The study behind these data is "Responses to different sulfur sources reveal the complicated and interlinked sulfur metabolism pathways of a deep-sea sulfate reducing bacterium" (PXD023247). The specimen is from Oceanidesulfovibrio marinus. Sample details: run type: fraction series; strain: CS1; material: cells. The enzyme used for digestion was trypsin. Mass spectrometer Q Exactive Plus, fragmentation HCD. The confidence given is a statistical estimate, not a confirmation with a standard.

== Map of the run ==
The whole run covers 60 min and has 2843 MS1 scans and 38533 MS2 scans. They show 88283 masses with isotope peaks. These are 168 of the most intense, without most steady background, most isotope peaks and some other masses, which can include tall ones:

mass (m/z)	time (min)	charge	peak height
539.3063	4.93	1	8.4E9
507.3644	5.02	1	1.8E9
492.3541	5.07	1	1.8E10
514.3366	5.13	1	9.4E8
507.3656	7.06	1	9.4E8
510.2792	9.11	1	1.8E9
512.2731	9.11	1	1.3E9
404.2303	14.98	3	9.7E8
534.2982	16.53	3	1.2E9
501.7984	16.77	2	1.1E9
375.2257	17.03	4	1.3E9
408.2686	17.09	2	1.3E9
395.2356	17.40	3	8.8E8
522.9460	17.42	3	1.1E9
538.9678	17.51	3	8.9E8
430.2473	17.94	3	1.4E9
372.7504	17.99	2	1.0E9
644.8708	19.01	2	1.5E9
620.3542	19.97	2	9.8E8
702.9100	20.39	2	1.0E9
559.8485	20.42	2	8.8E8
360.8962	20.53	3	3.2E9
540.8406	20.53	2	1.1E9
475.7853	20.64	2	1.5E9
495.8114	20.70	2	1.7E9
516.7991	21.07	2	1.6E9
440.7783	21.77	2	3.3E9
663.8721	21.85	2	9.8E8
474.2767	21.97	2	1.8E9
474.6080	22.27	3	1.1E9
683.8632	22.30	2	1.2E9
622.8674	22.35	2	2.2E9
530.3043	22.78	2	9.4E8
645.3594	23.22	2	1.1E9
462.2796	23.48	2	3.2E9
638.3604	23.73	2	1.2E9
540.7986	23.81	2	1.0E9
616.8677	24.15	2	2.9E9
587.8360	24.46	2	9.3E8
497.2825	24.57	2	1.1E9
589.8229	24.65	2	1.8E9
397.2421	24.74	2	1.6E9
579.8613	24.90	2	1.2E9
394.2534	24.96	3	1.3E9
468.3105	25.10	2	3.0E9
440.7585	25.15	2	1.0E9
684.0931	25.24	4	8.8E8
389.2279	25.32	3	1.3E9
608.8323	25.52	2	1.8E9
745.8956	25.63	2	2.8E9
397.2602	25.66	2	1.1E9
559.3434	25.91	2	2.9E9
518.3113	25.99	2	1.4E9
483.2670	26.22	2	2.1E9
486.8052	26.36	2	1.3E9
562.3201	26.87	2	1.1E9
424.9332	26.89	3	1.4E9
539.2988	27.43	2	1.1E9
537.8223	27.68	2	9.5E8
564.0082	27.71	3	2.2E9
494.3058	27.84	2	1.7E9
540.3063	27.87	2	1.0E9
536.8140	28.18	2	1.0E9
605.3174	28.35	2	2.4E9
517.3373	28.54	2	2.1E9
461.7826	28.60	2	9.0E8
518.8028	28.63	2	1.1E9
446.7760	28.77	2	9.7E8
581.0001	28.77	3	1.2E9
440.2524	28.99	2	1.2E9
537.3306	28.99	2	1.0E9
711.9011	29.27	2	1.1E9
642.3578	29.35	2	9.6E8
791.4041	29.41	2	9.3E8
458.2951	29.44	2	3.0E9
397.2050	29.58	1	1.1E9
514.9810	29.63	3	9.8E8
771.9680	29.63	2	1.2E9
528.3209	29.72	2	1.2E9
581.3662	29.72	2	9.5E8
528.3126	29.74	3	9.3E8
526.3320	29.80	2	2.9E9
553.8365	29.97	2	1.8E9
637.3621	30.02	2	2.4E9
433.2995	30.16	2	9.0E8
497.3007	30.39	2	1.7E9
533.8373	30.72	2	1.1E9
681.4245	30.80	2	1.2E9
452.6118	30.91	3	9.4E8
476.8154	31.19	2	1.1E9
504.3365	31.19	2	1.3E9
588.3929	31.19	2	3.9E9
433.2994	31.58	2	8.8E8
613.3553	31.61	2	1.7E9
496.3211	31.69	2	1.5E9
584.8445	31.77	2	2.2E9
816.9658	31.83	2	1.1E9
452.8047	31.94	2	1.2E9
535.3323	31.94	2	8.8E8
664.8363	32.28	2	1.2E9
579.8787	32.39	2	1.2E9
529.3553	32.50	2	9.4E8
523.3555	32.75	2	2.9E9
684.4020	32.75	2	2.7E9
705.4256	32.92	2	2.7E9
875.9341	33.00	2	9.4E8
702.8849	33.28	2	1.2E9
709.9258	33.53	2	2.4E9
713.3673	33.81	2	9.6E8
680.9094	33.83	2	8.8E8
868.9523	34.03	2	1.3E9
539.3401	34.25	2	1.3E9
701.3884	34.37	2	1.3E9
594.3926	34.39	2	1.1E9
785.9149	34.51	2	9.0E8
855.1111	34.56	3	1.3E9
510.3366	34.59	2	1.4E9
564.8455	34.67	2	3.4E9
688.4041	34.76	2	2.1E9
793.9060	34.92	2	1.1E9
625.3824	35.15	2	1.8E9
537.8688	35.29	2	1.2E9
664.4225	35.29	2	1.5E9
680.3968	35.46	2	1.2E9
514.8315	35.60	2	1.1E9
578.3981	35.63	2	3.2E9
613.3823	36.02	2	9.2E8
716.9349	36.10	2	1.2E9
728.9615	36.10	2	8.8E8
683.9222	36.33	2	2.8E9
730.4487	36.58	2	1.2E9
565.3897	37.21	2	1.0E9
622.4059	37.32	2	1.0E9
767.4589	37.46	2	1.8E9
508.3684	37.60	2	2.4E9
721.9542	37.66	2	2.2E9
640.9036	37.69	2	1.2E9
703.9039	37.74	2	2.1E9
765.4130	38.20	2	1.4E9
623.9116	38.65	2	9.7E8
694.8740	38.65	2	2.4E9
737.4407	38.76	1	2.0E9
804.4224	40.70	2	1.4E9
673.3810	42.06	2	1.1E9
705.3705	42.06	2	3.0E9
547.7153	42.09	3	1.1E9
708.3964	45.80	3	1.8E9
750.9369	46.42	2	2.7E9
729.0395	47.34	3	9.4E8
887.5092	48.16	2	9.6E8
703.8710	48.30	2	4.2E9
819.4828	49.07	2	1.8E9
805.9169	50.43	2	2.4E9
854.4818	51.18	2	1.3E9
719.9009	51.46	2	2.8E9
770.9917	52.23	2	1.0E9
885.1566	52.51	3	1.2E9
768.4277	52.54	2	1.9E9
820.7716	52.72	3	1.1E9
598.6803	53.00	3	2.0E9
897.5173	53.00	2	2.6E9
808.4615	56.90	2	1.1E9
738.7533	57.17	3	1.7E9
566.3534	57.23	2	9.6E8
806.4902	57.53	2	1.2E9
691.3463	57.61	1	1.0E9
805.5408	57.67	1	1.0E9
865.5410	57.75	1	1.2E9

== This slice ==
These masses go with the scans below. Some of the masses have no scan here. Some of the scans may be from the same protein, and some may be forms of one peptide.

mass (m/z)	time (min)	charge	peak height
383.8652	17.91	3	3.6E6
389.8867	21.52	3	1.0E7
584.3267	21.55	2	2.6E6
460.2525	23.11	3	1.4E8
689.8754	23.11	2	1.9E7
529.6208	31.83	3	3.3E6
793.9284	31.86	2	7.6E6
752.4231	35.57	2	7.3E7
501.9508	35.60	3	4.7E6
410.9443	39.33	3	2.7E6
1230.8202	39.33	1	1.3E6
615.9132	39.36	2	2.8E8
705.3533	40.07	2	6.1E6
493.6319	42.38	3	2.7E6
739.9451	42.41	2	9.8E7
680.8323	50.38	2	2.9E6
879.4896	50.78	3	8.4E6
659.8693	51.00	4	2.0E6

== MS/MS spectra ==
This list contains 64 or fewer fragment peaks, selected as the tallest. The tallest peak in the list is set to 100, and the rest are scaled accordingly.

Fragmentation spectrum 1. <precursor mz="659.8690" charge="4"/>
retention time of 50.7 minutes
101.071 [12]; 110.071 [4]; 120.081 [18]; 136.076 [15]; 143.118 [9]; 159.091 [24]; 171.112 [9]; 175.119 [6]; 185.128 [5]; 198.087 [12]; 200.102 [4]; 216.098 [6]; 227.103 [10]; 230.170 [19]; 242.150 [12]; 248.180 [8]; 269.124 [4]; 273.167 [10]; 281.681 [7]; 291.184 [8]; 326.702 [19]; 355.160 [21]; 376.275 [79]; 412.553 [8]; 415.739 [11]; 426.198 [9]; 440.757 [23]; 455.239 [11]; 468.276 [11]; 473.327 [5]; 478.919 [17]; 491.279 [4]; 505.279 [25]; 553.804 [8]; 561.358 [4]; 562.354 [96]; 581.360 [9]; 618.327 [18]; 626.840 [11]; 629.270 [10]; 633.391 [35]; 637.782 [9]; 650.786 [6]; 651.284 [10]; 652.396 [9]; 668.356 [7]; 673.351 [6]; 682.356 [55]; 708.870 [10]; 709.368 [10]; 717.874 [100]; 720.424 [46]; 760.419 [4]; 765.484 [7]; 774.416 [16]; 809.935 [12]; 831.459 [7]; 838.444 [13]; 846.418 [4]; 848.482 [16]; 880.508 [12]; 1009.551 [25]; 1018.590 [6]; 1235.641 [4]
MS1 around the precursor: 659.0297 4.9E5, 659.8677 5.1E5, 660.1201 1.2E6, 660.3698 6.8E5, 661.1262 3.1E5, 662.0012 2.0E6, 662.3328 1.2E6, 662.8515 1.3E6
Fragment assignments: y1 +K(tmt) (376.275) | y2 +W (562.354) | y2(2+) (281.681) | y3 +A (633.391) | y4 +S (720.424) | y5 +Q (848.482) | y7 +GL (1018.590) | b2 +(tmt)-TH (468.276) | b3 +I (581.360) | b3(2+) (291.184) | b4 +A (652.396) | b4(2+) (326.702) | b5 +L (765.484) | b6 +D (880.508) | b6(2+) (440.757) | b7 +E (1009.551) | b7(2+) (505.279) | b8(2+) +P (553.804) | b9 +E (1235.641) | b9(2+) (618.327) | b10(2+) +Q (682.356) | b11(2+) +A (717.874) | b12(2+) +L (774.416) | b13(2+) +A (809.935) | b14(2+) +G (838.444) | y2-17(2+) (273.167) | y5-17 (831.459) | y5-18(2+) (415.739) | b10-18(2+) (673.351) | b11-18(2+) (708.870) | GL-28 internal (143.118) | GL internal (171.112) | IA internal (185.128) | QS-18 internal (198.087) | QA internal (200.102) | QS internal (216.098) | EP internal (227.103) | LQ internal (242.150) | PEQ internal (355.160) | PEQA internal (426.198) | Imm-Q (101.071) | Imm-H (110.071) | Imm-W (159.091) | cleaved tag (230.170) | b11-18(2+) 13C (709.368)
Possible identities: {"(tmt)-THIALDEPEQALAGLQSAWK(tmt)": "99%"}
From: Tetratricopeptide repeat protein (E8L03_14935, A0ABX6NHW4)

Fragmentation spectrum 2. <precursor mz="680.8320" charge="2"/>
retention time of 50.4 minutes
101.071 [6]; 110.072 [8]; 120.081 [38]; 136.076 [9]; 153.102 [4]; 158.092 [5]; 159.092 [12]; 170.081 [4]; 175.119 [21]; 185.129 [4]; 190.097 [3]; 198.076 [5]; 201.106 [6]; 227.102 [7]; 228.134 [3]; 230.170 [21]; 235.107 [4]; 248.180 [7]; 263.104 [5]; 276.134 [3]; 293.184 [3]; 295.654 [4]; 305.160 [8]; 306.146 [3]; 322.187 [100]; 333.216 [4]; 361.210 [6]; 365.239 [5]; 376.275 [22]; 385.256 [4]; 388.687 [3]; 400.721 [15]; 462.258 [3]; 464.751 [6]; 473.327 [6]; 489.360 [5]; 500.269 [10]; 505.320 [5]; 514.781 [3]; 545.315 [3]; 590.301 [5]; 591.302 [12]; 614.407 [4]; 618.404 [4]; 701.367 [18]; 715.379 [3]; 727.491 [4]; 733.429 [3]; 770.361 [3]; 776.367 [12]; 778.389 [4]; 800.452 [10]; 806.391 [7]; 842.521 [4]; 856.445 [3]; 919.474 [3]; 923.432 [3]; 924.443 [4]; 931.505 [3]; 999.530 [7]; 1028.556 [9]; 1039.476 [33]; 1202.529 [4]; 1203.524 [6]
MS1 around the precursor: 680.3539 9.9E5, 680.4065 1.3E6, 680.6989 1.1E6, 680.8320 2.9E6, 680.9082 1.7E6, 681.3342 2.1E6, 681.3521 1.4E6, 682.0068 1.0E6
Fragment assignments: y1 +R (175.119) | y2 +F (322.187) | y5 +WFD (770.361) | b1 +(tmt)-M (361.210) | b2 +T (462.258) | b3 +E (591.302) | b5 +WF (924.443) | b6 +D (1039.476) | y1-17 (158.092) | y2-17 (305.160) | a1 (333.216) | FD-28 internal (235.107) | FD internal (263.104) | Imm-F (120.081) | Imm-W (159.092) | cleaved tag (230.170)
Possible identities: {"(tmt)-MTEWFDFR": "99%"}
From: CTP synthase (pyrG, A0A6P1ZC07)

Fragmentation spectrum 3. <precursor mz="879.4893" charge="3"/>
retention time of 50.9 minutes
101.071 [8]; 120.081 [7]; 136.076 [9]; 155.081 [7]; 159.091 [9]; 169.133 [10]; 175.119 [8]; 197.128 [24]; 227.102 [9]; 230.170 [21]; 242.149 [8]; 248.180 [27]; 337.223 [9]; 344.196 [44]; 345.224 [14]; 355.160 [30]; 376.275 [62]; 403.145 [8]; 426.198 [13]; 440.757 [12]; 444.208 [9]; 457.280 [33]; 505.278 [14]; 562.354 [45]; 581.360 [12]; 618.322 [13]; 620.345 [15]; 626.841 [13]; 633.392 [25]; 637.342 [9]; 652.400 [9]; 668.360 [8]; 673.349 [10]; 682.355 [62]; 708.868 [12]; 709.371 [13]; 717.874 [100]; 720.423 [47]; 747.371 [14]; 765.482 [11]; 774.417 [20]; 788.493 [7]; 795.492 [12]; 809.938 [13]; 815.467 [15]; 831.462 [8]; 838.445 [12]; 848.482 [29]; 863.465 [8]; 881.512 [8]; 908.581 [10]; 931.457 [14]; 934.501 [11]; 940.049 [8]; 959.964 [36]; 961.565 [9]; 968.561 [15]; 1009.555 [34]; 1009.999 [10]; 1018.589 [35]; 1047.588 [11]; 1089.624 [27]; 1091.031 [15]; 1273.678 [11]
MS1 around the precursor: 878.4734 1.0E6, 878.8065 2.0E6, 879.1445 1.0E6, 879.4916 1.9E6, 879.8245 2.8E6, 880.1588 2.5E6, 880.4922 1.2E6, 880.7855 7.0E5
Same neutral mass as scan 1, at another charge and at about the same time. Shared peaks include that scan's b13(2+), b14(2+), y1, y2, y3, y4, y5 and y7.
Fragment assignments: y1 +K(tmt) (376.275) | y2 +W (562.354) | y3 +A (633.392) | y4 +S (720.423) | y5 +Q (848.482) | y6 +L (961.565) | y7 +G (1018.589) | y8 +A (1089.624) | b3 +(tmt)-THI (581.360) | b4 +A (652.400) | b5 +L (765.482) | b6(2+) +D (440.757) | b7 +E (1009.555) | b7(2+) (505.278) | b9(2+) +PE (618.322) | b10(2+) +Q (682.355) | b11(2+) +A (717.874) | b12(2+) +L (774.417) | b13(2+) +A (809.938) | b14(2+) +G (838.445) | y5-17 (831.462) | b10-18(2+) (673.349) | b11-18(2+) (708.868) | EP internal (227.102) | LQ internal (242.149) | PEQ internal (355.160) | PEQA internal (426.198) | Imm-Q (101.071) | Imm-W (159.091) | cleaved tag (230.170) | b11-18(2+) 13C (709.371)
Possible identities: {"(tmt)-THIALDEPEQALAGLQSAWK(tmt)": "99%"}
From: Tetratricopeptide repeat protein (E8L03_14935, A0ABX6NHW4)

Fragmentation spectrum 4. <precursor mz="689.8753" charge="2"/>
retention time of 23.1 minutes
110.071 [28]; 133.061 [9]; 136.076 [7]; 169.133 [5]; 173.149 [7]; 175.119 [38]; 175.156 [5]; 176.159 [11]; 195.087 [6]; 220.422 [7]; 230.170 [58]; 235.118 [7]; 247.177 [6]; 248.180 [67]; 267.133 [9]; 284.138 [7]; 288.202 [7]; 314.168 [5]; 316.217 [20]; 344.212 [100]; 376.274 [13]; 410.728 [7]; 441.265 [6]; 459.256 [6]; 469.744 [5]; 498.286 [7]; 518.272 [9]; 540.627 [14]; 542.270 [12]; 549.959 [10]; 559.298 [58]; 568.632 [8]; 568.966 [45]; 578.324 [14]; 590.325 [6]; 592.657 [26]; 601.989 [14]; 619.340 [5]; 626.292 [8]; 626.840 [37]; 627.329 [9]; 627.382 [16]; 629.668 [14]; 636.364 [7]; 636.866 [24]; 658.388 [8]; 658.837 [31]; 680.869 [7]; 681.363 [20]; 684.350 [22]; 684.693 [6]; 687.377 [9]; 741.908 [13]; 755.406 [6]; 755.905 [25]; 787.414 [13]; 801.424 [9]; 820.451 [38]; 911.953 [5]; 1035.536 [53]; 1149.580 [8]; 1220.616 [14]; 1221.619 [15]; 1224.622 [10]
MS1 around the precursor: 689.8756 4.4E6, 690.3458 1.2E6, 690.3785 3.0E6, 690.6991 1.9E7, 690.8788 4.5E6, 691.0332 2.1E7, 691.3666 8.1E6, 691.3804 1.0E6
Fragment assignments: y1 +R (175.119) | y4 +PWT (559.298) | y6 +LE (801.424) | y7(2+) +H (469.744) | y8 +P (1035.536) | y8(2+) (518.272) | b1 +(tmt)-N (344.212) | b2 +P (441.265) | b3 +H (578.324) | b5 +LE (820.451) | b5(2+) (410.728) | b6(2+) +P (459.256) | y4-17 (542.270) | a1 (316.217) | parent-18(2+) (680.869) | parent-17(2+) (681.363) | Imm-H (110.071) | cleaved tag (230.170)
Possible identities: {"(tmt)-NPHLEPWTR": "99%"}
From: CTP synthase (pyrG, A0A6P1ZC07)

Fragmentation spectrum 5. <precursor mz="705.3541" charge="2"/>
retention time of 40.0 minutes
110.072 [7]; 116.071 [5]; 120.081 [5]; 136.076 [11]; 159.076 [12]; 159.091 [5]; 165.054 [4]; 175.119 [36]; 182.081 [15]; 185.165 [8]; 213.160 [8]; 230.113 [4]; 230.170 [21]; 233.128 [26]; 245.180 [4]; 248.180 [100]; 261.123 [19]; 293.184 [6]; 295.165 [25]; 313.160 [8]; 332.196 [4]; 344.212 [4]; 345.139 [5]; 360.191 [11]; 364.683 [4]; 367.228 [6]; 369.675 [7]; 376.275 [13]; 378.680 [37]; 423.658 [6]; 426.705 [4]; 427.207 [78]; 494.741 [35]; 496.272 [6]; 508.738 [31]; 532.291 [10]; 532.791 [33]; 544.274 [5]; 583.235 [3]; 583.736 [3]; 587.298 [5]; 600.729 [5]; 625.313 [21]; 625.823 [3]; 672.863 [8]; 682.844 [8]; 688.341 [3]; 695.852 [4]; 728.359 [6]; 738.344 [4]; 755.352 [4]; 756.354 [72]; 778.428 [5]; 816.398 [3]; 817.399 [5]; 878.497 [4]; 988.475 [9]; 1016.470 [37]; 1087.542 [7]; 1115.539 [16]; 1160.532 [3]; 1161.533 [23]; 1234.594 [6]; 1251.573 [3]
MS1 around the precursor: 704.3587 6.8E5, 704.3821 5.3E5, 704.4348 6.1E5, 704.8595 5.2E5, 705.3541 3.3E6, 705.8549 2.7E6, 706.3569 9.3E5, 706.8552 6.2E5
Fragment assignments: y1 +Y (182.081) | y2 +L (295.165) | b1 +(tmt)-H (367.228) | b2 +E (496.272) | b3 +E (625.313) | b4 +M (756.354) | b4(2+) (378.680) | b5(2+) +P (427.207) | b6 +Y (1016.470) | b6(2+) (508.738) | b7 +V (1115.539) | b4-18 (738.344) | b4-18(2+) (369.675) | a4 (728.359) | a6 (988.475) | a7 (1087.542) | VL-28 internal (185.165) | VL internal (213.160) | PY-28 internal (233.128) | PY internal (261.123) | PYV internal (360.191) | Imm-H (110.072) | Imm-Y (136.076) | cleaved tag (230.170)
Possible identities: {"(tmt)-HEEMPYVLY": "99%"}
From: Outer membrane protein assembly factor BamD (DQK91_06850, A0A6P1ZJD9)

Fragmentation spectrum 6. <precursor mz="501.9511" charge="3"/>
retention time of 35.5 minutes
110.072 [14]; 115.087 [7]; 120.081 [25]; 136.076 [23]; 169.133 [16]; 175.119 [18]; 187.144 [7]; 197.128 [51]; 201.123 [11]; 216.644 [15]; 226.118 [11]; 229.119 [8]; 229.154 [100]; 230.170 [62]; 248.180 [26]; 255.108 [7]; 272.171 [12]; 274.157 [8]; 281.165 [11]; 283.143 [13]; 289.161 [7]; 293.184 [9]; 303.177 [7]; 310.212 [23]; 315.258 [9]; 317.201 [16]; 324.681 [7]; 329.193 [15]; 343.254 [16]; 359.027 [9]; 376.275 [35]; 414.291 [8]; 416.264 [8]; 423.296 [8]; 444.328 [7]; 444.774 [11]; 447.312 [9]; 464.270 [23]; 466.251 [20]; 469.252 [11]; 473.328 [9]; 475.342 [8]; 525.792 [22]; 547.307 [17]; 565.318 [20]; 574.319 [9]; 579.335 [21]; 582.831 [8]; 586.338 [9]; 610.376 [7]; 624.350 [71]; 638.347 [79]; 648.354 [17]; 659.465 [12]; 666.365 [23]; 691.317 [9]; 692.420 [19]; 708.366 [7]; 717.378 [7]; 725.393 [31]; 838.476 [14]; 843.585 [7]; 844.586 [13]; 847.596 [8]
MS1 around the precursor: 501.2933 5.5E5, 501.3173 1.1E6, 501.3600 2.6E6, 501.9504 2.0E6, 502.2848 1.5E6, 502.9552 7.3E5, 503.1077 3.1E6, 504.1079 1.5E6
Fragment assignments: y2 +PL (229.154) | y6 (725.393) | y7 +I (838.476) | b1 +(tmt)-S (317.201) | b2 +F (464.270) | b3 +T (565.318) | b4 +T (666.365) | b7(2+) +IDR (525.792) | b8(2+) +P (574.319) | b9(2+) +Q (638.347) | y6-17 (708.366) | b3-18 (547.307) | b4-18 (648.354) | Imm-F (120.081) | cleaved tag (230.170)
Possible identities: {"(tmt)-SFTTIDRPQPL": "99%"}
From: Outer membrane protein assembly factor BamD (DQK91_06850, A0A6P1ZJD9)

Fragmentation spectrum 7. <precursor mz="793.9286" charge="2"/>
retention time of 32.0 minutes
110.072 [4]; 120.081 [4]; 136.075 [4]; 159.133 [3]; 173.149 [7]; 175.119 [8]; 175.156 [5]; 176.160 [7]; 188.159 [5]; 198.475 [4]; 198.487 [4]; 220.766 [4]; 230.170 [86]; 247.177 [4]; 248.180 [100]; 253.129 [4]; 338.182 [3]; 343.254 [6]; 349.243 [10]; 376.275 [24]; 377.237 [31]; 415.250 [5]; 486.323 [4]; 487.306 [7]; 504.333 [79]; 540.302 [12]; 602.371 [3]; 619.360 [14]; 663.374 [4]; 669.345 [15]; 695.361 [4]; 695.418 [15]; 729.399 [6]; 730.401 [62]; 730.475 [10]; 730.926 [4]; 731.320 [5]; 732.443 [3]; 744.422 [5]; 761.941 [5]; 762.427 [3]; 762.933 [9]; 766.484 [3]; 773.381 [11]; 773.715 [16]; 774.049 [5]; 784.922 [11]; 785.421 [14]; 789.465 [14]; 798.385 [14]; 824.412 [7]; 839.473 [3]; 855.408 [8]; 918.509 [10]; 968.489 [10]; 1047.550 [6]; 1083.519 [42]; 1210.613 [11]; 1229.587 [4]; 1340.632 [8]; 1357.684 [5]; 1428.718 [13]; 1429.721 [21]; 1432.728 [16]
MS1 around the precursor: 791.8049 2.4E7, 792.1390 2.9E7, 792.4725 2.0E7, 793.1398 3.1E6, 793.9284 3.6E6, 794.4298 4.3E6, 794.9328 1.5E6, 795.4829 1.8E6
Fragment assignments: y1 +K(tmt) (376.275) | y2 +Q (504.333) | y3 +D (619.360) | y4 +I (732.443) | y5 +G (789.465) | y6 +E (918.509) | y7 +E (1047.550) | y8 +Y (1210.613) | b1 +(tmt)-F (377.237) | b2 +Y (540.302) | b3 +E (669.345) | b4 +E (798.385) | b5 +G (855.408) | b6 +I (968.489) | b7 +D (1083.519) | y2-18 (486.323) | y2-17 (487.306) | a1 (349.243) | parent-18(2+) (784.922) | Imm-F (120.081) | Imm-Y (136.075) | cleaved tag (230.170) | parent-18(2+) 13C (785.421)
Possible identities: {"(tmt)-FYEEGIDQK(tmt)": "99%"}
From: CTP synthase (pyrG, A0A6P1ZC07)

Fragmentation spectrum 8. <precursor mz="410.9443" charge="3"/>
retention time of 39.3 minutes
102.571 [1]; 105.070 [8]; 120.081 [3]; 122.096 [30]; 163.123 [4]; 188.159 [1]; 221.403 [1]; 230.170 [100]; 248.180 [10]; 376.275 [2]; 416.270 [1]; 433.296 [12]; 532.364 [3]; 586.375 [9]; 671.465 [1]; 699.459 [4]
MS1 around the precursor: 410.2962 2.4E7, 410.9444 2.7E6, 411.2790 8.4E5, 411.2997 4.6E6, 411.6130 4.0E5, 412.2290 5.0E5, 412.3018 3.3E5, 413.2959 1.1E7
Fragment assignments: y1 +K(tmt) (376.275) | y2 +G (433.296) | y3 +V (532.364) | b2 +(tmt)-VS (416.270) | b4 +IG (586.375) | b5 +I (699.459) | a5 (671.465) | cleaved tag (230.170)
Possible identities: {"(tmt)-VSIGIVGK(tmt)": "99%"}
From: CTP synthase (pyrG, A0A6P1ZC07)

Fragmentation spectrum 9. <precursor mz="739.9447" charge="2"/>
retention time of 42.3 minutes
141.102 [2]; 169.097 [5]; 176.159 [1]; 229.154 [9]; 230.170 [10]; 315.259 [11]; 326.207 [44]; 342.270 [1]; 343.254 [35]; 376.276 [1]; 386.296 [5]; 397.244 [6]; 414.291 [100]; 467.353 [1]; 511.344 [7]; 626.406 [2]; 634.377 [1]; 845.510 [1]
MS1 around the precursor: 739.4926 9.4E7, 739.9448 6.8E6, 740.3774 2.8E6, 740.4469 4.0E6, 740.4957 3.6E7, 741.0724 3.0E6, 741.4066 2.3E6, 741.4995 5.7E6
Fragment assignments: y1 +K(tmt) (376.276) | y5 (845.510) | b1 +(tmt)-L (343.254) | b4 +GAY (634.377) | a1 (315.259) | cleaved tag (230.170)
Possible identities: {"(tmt)-LGAYPC(cam)VLK(tmt)": "90%"}
From: CTP synthase (pyrG, A0A6P1ZC07)

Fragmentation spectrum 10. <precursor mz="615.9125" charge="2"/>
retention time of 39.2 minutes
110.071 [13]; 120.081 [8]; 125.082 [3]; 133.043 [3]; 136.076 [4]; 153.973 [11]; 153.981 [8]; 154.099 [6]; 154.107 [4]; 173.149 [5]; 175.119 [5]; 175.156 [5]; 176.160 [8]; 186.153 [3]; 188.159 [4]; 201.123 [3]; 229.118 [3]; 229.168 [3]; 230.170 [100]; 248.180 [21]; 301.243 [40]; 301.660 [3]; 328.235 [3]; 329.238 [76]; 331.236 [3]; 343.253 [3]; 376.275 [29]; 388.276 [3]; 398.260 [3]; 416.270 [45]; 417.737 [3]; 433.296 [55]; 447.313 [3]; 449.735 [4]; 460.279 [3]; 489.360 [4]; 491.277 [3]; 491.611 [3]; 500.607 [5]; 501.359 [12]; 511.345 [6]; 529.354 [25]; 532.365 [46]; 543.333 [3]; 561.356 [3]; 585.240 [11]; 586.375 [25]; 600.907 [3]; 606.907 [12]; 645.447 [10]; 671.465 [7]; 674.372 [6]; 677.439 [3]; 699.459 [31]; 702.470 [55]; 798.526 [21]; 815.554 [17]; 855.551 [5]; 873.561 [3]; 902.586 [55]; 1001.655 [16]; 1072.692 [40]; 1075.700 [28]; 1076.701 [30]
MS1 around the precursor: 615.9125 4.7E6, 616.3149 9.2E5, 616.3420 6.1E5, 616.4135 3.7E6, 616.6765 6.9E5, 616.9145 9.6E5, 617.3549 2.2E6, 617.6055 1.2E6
The same neutral mass as scan 8, at another charge and at about the same time. Recurring here: scan 8's b2, b4, b5, y1, y2 and y3.
Fragment assignments: y1 +K(tmt) (376.275) | y2 +G (433.296) | y3 +V (532.365) | y4 +I (645.447) | y5 +G (702.470) | y6 +I (815.554) | y7 +S (902.586) | b1 +(tmt)-V (329.238) | b2 +S (416.270) | b3 +I (529.354) | b4 +G (586.375) | b5 +I (699.459) | b6 +V (798.526) | b7 +G (855.551) | b2-18 (398.260) | b3-18 (511.345) | a1 (301.243) | a2 (388.276) | a3 (501.359) | a5 (671.465) | parent-18(2+) (606.907) | SI internal (201.123) | cleaved tag (230.170)
Possible identities: {"(tmt)-VSIGIVGK(tmt)": "99%"}
From: CTP synthase (pyrG, A0A6P1ZC07)

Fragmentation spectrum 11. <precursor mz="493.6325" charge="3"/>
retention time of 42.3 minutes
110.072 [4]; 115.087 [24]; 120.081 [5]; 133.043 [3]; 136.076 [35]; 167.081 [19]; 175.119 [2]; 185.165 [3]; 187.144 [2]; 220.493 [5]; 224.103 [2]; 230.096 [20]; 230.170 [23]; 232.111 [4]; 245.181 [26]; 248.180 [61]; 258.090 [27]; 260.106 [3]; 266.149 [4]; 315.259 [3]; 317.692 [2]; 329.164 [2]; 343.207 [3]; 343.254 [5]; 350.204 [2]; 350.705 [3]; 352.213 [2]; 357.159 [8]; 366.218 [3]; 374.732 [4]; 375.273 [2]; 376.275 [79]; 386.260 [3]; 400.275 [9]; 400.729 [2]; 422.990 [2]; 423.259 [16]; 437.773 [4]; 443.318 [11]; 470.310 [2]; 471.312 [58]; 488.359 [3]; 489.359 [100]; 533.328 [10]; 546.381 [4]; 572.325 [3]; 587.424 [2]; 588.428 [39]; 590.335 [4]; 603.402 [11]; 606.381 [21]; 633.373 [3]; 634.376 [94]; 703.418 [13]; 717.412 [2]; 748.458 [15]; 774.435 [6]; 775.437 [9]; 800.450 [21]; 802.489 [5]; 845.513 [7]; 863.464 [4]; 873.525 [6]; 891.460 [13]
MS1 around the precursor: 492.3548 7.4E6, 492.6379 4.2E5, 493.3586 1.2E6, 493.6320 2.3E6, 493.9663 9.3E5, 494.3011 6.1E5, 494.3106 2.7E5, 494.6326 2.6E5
The same neutral mass as scan 9, in a different charge state and at about the same time. The peaks in common include that scan's b1, b4, y1 and y5.
Fragment assignments: y1 +K(tmt) (376.275) | y2 +L (489.359) | y2(2+) (245.181) | y3 +V (588.428) | y4 +C(cam) (748.458) | y4(2+) (374.732) | y5 +P (845.513) | y5(2+) (423.259) | b1 +(tmt)-L (343.254) | b2 +G (400.275) | b3 +A (471.312) | b4 +Y (634.376) | b6 +PC(cam) (891.460) | y4-17(2+) (366.218) | a1 (315.259) | a3 (443.318) | a4 (606.381) | a6 (863.464) | PC(cam)-28 internal (230.096) | C(cam)V-28 internal (232.111) | PC(cam) internal (258.090) | C(cam)V internal (260.106) | PC(cam)V internal (357.159) | Imm-C(cam) (133.043) | Imm-Y (136.076) | cleaved tag (230.170)
Possible identities: {"(tmt)-LGAYPC(cam)VLK(tmt)": "99%"}
From: CTP synthase (pyrG, A0A6P1ZC07)
Probably mixed in: (tmt)-VGFPSGVGGLK(tmt)/3 at m/z 492.64, with b2 (386.260) | b3 (533.328) | y3 (546.381) | y4 (603.402) | b5 (717.412) | b6 (774.435)

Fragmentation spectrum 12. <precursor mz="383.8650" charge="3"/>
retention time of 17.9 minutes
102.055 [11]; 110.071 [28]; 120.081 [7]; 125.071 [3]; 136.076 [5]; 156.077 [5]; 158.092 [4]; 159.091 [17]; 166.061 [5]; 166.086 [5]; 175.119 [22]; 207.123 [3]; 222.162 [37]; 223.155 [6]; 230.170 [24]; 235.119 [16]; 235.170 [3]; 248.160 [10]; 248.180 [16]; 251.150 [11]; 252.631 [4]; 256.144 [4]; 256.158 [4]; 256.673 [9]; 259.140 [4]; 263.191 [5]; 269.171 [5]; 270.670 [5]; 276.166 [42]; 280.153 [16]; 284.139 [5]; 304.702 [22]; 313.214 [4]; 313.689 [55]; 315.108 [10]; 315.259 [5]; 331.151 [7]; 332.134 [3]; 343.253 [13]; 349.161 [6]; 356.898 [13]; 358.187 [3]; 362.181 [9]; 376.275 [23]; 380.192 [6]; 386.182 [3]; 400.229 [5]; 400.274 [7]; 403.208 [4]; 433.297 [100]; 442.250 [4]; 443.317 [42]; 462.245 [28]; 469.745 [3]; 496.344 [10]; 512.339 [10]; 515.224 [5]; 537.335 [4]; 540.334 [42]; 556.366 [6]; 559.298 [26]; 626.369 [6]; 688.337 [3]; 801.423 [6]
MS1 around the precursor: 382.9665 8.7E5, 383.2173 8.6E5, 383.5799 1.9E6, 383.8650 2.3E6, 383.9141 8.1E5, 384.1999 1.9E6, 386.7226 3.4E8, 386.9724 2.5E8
Against scan 4, this peptide measures about 229.16 Da lighter. Recurring here: scan 4's y1, y4, y6 and y7(2+). Moved by the same mass: scan 4's b3 to 349.161.
Fragment assignments: y1 +R (175.119) | y2 +T (276.166) | y4 +PW (559.298) | y4(2+) (280.153) | y6 +LE (801.423) | y7(2+) +H (469.745) | b3 +NPH (349.161) | b4 +L (462.245) | b6 +EP (688.337) | y1-17 (158.092) | y2-17 (259.140) | b3-18 (331.151) | b3-17 (332.134) | HLE-18 internal (362.181) | HLE internal (380.192) | Imm-E (102.055) | Imm-H (110.071) | Imm-W (159.091)
Possible identities: {"NPHLEPWTR": "99%"}
From: CTP synthase (pyrG, A0A6P1ZC07)

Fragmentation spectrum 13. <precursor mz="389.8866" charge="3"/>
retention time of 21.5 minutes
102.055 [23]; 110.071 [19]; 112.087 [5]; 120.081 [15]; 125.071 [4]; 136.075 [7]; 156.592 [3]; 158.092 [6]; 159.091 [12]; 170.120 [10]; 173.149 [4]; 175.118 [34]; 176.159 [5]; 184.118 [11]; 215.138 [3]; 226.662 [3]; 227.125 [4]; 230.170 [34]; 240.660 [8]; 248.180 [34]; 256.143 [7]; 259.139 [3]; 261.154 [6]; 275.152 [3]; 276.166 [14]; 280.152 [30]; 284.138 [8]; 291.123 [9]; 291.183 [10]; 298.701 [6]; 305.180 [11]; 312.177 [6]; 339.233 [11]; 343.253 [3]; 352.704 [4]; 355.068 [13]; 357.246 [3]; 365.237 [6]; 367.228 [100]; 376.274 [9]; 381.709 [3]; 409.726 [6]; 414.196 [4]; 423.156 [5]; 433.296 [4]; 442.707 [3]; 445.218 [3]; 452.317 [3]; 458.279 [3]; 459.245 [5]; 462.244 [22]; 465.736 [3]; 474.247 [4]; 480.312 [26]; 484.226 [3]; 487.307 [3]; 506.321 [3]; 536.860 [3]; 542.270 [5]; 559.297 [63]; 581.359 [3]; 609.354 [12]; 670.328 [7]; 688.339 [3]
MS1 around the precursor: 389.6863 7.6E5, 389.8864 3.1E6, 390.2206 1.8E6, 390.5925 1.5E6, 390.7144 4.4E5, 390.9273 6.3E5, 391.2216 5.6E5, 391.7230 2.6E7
Against scan 12, this peptide measures about 18.06 Da heavier. Shared peaks include scan 12's y1, y2, y4 and y4(2+). Moved by the same mass: scan 12's b3 to 367.228 (b1 here), b4 to 480.312 (b2 here).
Fragment assignments: y1 +R (175.118) | y2 +T (276.166) | y3 +W (462.244) | y4 +P (559.297) | y4(2+) (280.152) | y5 +E (688.339) | b1 +(tmt)-H (367.228) | b1(2+) (184.118) | b2 +L (480.312) | b2(2+) (240.660) | b3 +E (609.354) | b3(2+) (305.180) | y1-17 (158.092) | y2-17 (259.139) | y3-17 (445.218) | y4-17 (542.270) | y5-18 (670.328) | a1 (339.233) | a2 (452.317) | a3 (581.359) | PW-28 internal (256.143) | PW internal (284.138) | Imm-E (102.055) | Imm-H (110.071) | Imm-R-17 (112.087) | Imm-W (159.091) | cleaved tag (230.170)
Possible identities: {"(tmt)-HLEPWTR": "99%"}
From: CTP synthase (pyrG, A0A6P1ZC07)

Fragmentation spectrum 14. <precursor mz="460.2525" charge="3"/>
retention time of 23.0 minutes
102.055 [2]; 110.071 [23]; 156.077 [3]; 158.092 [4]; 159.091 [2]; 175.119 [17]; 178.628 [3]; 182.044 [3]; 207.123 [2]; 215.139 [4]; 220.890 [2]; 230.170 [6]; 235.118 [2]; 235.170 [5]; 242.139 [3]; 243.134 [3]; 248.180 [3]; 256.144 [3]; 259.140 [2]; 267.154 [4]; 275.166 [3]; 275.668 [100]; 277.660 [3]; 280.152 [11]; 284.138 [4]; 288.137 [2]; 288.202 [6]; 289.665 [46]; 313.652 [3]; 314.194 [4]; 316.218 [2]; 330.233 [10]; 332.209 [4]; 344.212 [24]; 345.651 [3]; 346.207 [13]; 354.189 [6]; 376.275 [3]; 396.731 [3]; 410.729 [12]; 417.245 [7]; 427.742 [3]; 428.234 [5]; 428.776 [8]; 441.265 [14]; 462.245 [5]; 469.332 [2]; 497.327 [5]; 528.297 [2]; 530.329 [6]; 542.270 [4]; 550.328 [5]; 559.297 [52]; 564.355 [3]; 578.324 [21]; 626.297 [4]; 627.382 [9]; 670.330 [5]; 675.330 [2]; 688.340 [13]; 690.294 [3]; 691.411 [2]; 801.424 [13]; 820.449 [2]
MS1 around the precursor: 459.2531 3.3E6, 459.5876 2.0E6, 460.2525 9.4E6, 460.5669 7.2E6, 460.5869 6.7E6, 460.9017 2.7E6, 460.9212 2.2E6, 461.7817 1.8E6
The same neutral mass as scan 4, at another charge and at about the same time. The peaks in common include scan 4's b1, b2, b3, b5, b5(2+), y1, y4 and y6.
Fragment assignments: y1 +R (175.119) | y3 +WT (462.245) | y4 +P (559.297) | y4(2+) (280.152) | y5 +E (688.340) | y6 +L (801.424) | b1 +(tmt)-N (344.212) | b2 +P (441.265) | b3 +H (578.324) | b3(2+) (289.665) | b4 +L (691.411) | b4(2+) (346.207) | b5 +E (820.449) | b5(2+) (410.729) | y1-17 (158.092) | y2-17 (259.140) | y4-17 (542.270) | y5-18 (670.330) | a1 (316.218) | a3 (550.328) | PH-28 internal (207.123) | LE-28 internal (215.139) | PH internal (235.118) | LE internal (243.134) | PW-28 internal (256.144) | PW internal (284.138) | Imm-E (102.055) | Imm-H (110.071) | Imm-W (159.091) | cleaved tag (230.170)
Possible identities: {"(tmt)-NPHLEPWTR": "99%"}
From: CTP synthase (pyrG, A0A6P1ZC07)

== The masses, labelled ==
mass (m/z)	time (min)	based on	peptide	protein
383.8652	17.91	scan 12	NPHLEPWTR	pyrG
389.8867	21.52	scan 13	(tmt)-HLEPWTR	pyrG
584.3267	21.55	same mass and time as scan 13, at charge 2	(tmt)-HLEPWTR	pyrG
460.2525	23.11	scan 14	(tmt)-NPHLEPWTR	pyrG
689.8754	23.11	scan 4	(tmt)-NPHLEPWTR	pyrG
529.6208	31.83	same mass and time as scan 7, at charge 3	(tmt)-FYEEGIDQK(tmt)	pyrG
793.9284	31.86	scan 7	(tmt)-FYEEGIDQK(tmt)	pyrG
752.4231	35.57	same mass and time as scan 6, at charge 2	(tmt)-SFTTIDRPQPL	Outer membrane protein assembly factor BamD (A0A6P1ZJD9)
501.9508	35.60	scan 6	(tmt)-SFTTIDRPQPL	Outer membrane protein assembly factor BamD (A0A6P1ZJD9)
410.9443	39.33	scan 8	(tmt)-VSIGIVGK(tmt)	pyrG
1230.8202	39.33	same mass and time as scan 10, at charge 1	(tmt)-VSIGIVGK(tmt)	pyrG
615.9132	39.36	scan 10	(tmt)-VSIGIVGK(tmt)	pyrG
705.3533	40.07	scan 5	(tmt)-HEEMPYVLY	Outer membrane protein assembly factor BamD (A0A6P1ZJD9)
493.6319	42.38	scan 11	(tmt)-LGAYPC(cam)VLK(tmt)	pyrG
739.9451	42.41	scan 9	(tmt)-LGAYPC(cam)VLK(tmt)	pyrG
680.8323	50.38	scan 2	(tmt)-MTEWFDFR	pyrG
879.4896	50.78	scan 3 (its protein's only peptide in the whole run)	(tmt)-THIALDEPEQALAGLQSAWK(tmt)	Tetratricopeptide repeat protein (A0ABX6NHW4) (rests on one peptide)
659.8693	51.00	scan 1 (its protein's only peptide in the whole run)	(tmt)-THIALDEPEQALAGLQSAWK(tmt)	Tetratricopeptide repeat protein (A0ABX6NHW4) (rests on one peptide)

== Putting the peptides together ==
- Scans 2, 4, 7, 8, 9, 10, 11, 12, 13 and 14: 6 peptides of CTP synthase (pyrG, A0A6P1ZC07). These scans cover residues 252-260, 271-279, 291-298, 417-424 and 443-451 of its 543 residues.
- Scans 5 and 6: 2 peptides of Outer membrane protein assembly factor BamD (DQK91_06850, A0A6P1ZJD9). These scans cover residues 106-114 and 123-133 of its 243 residues.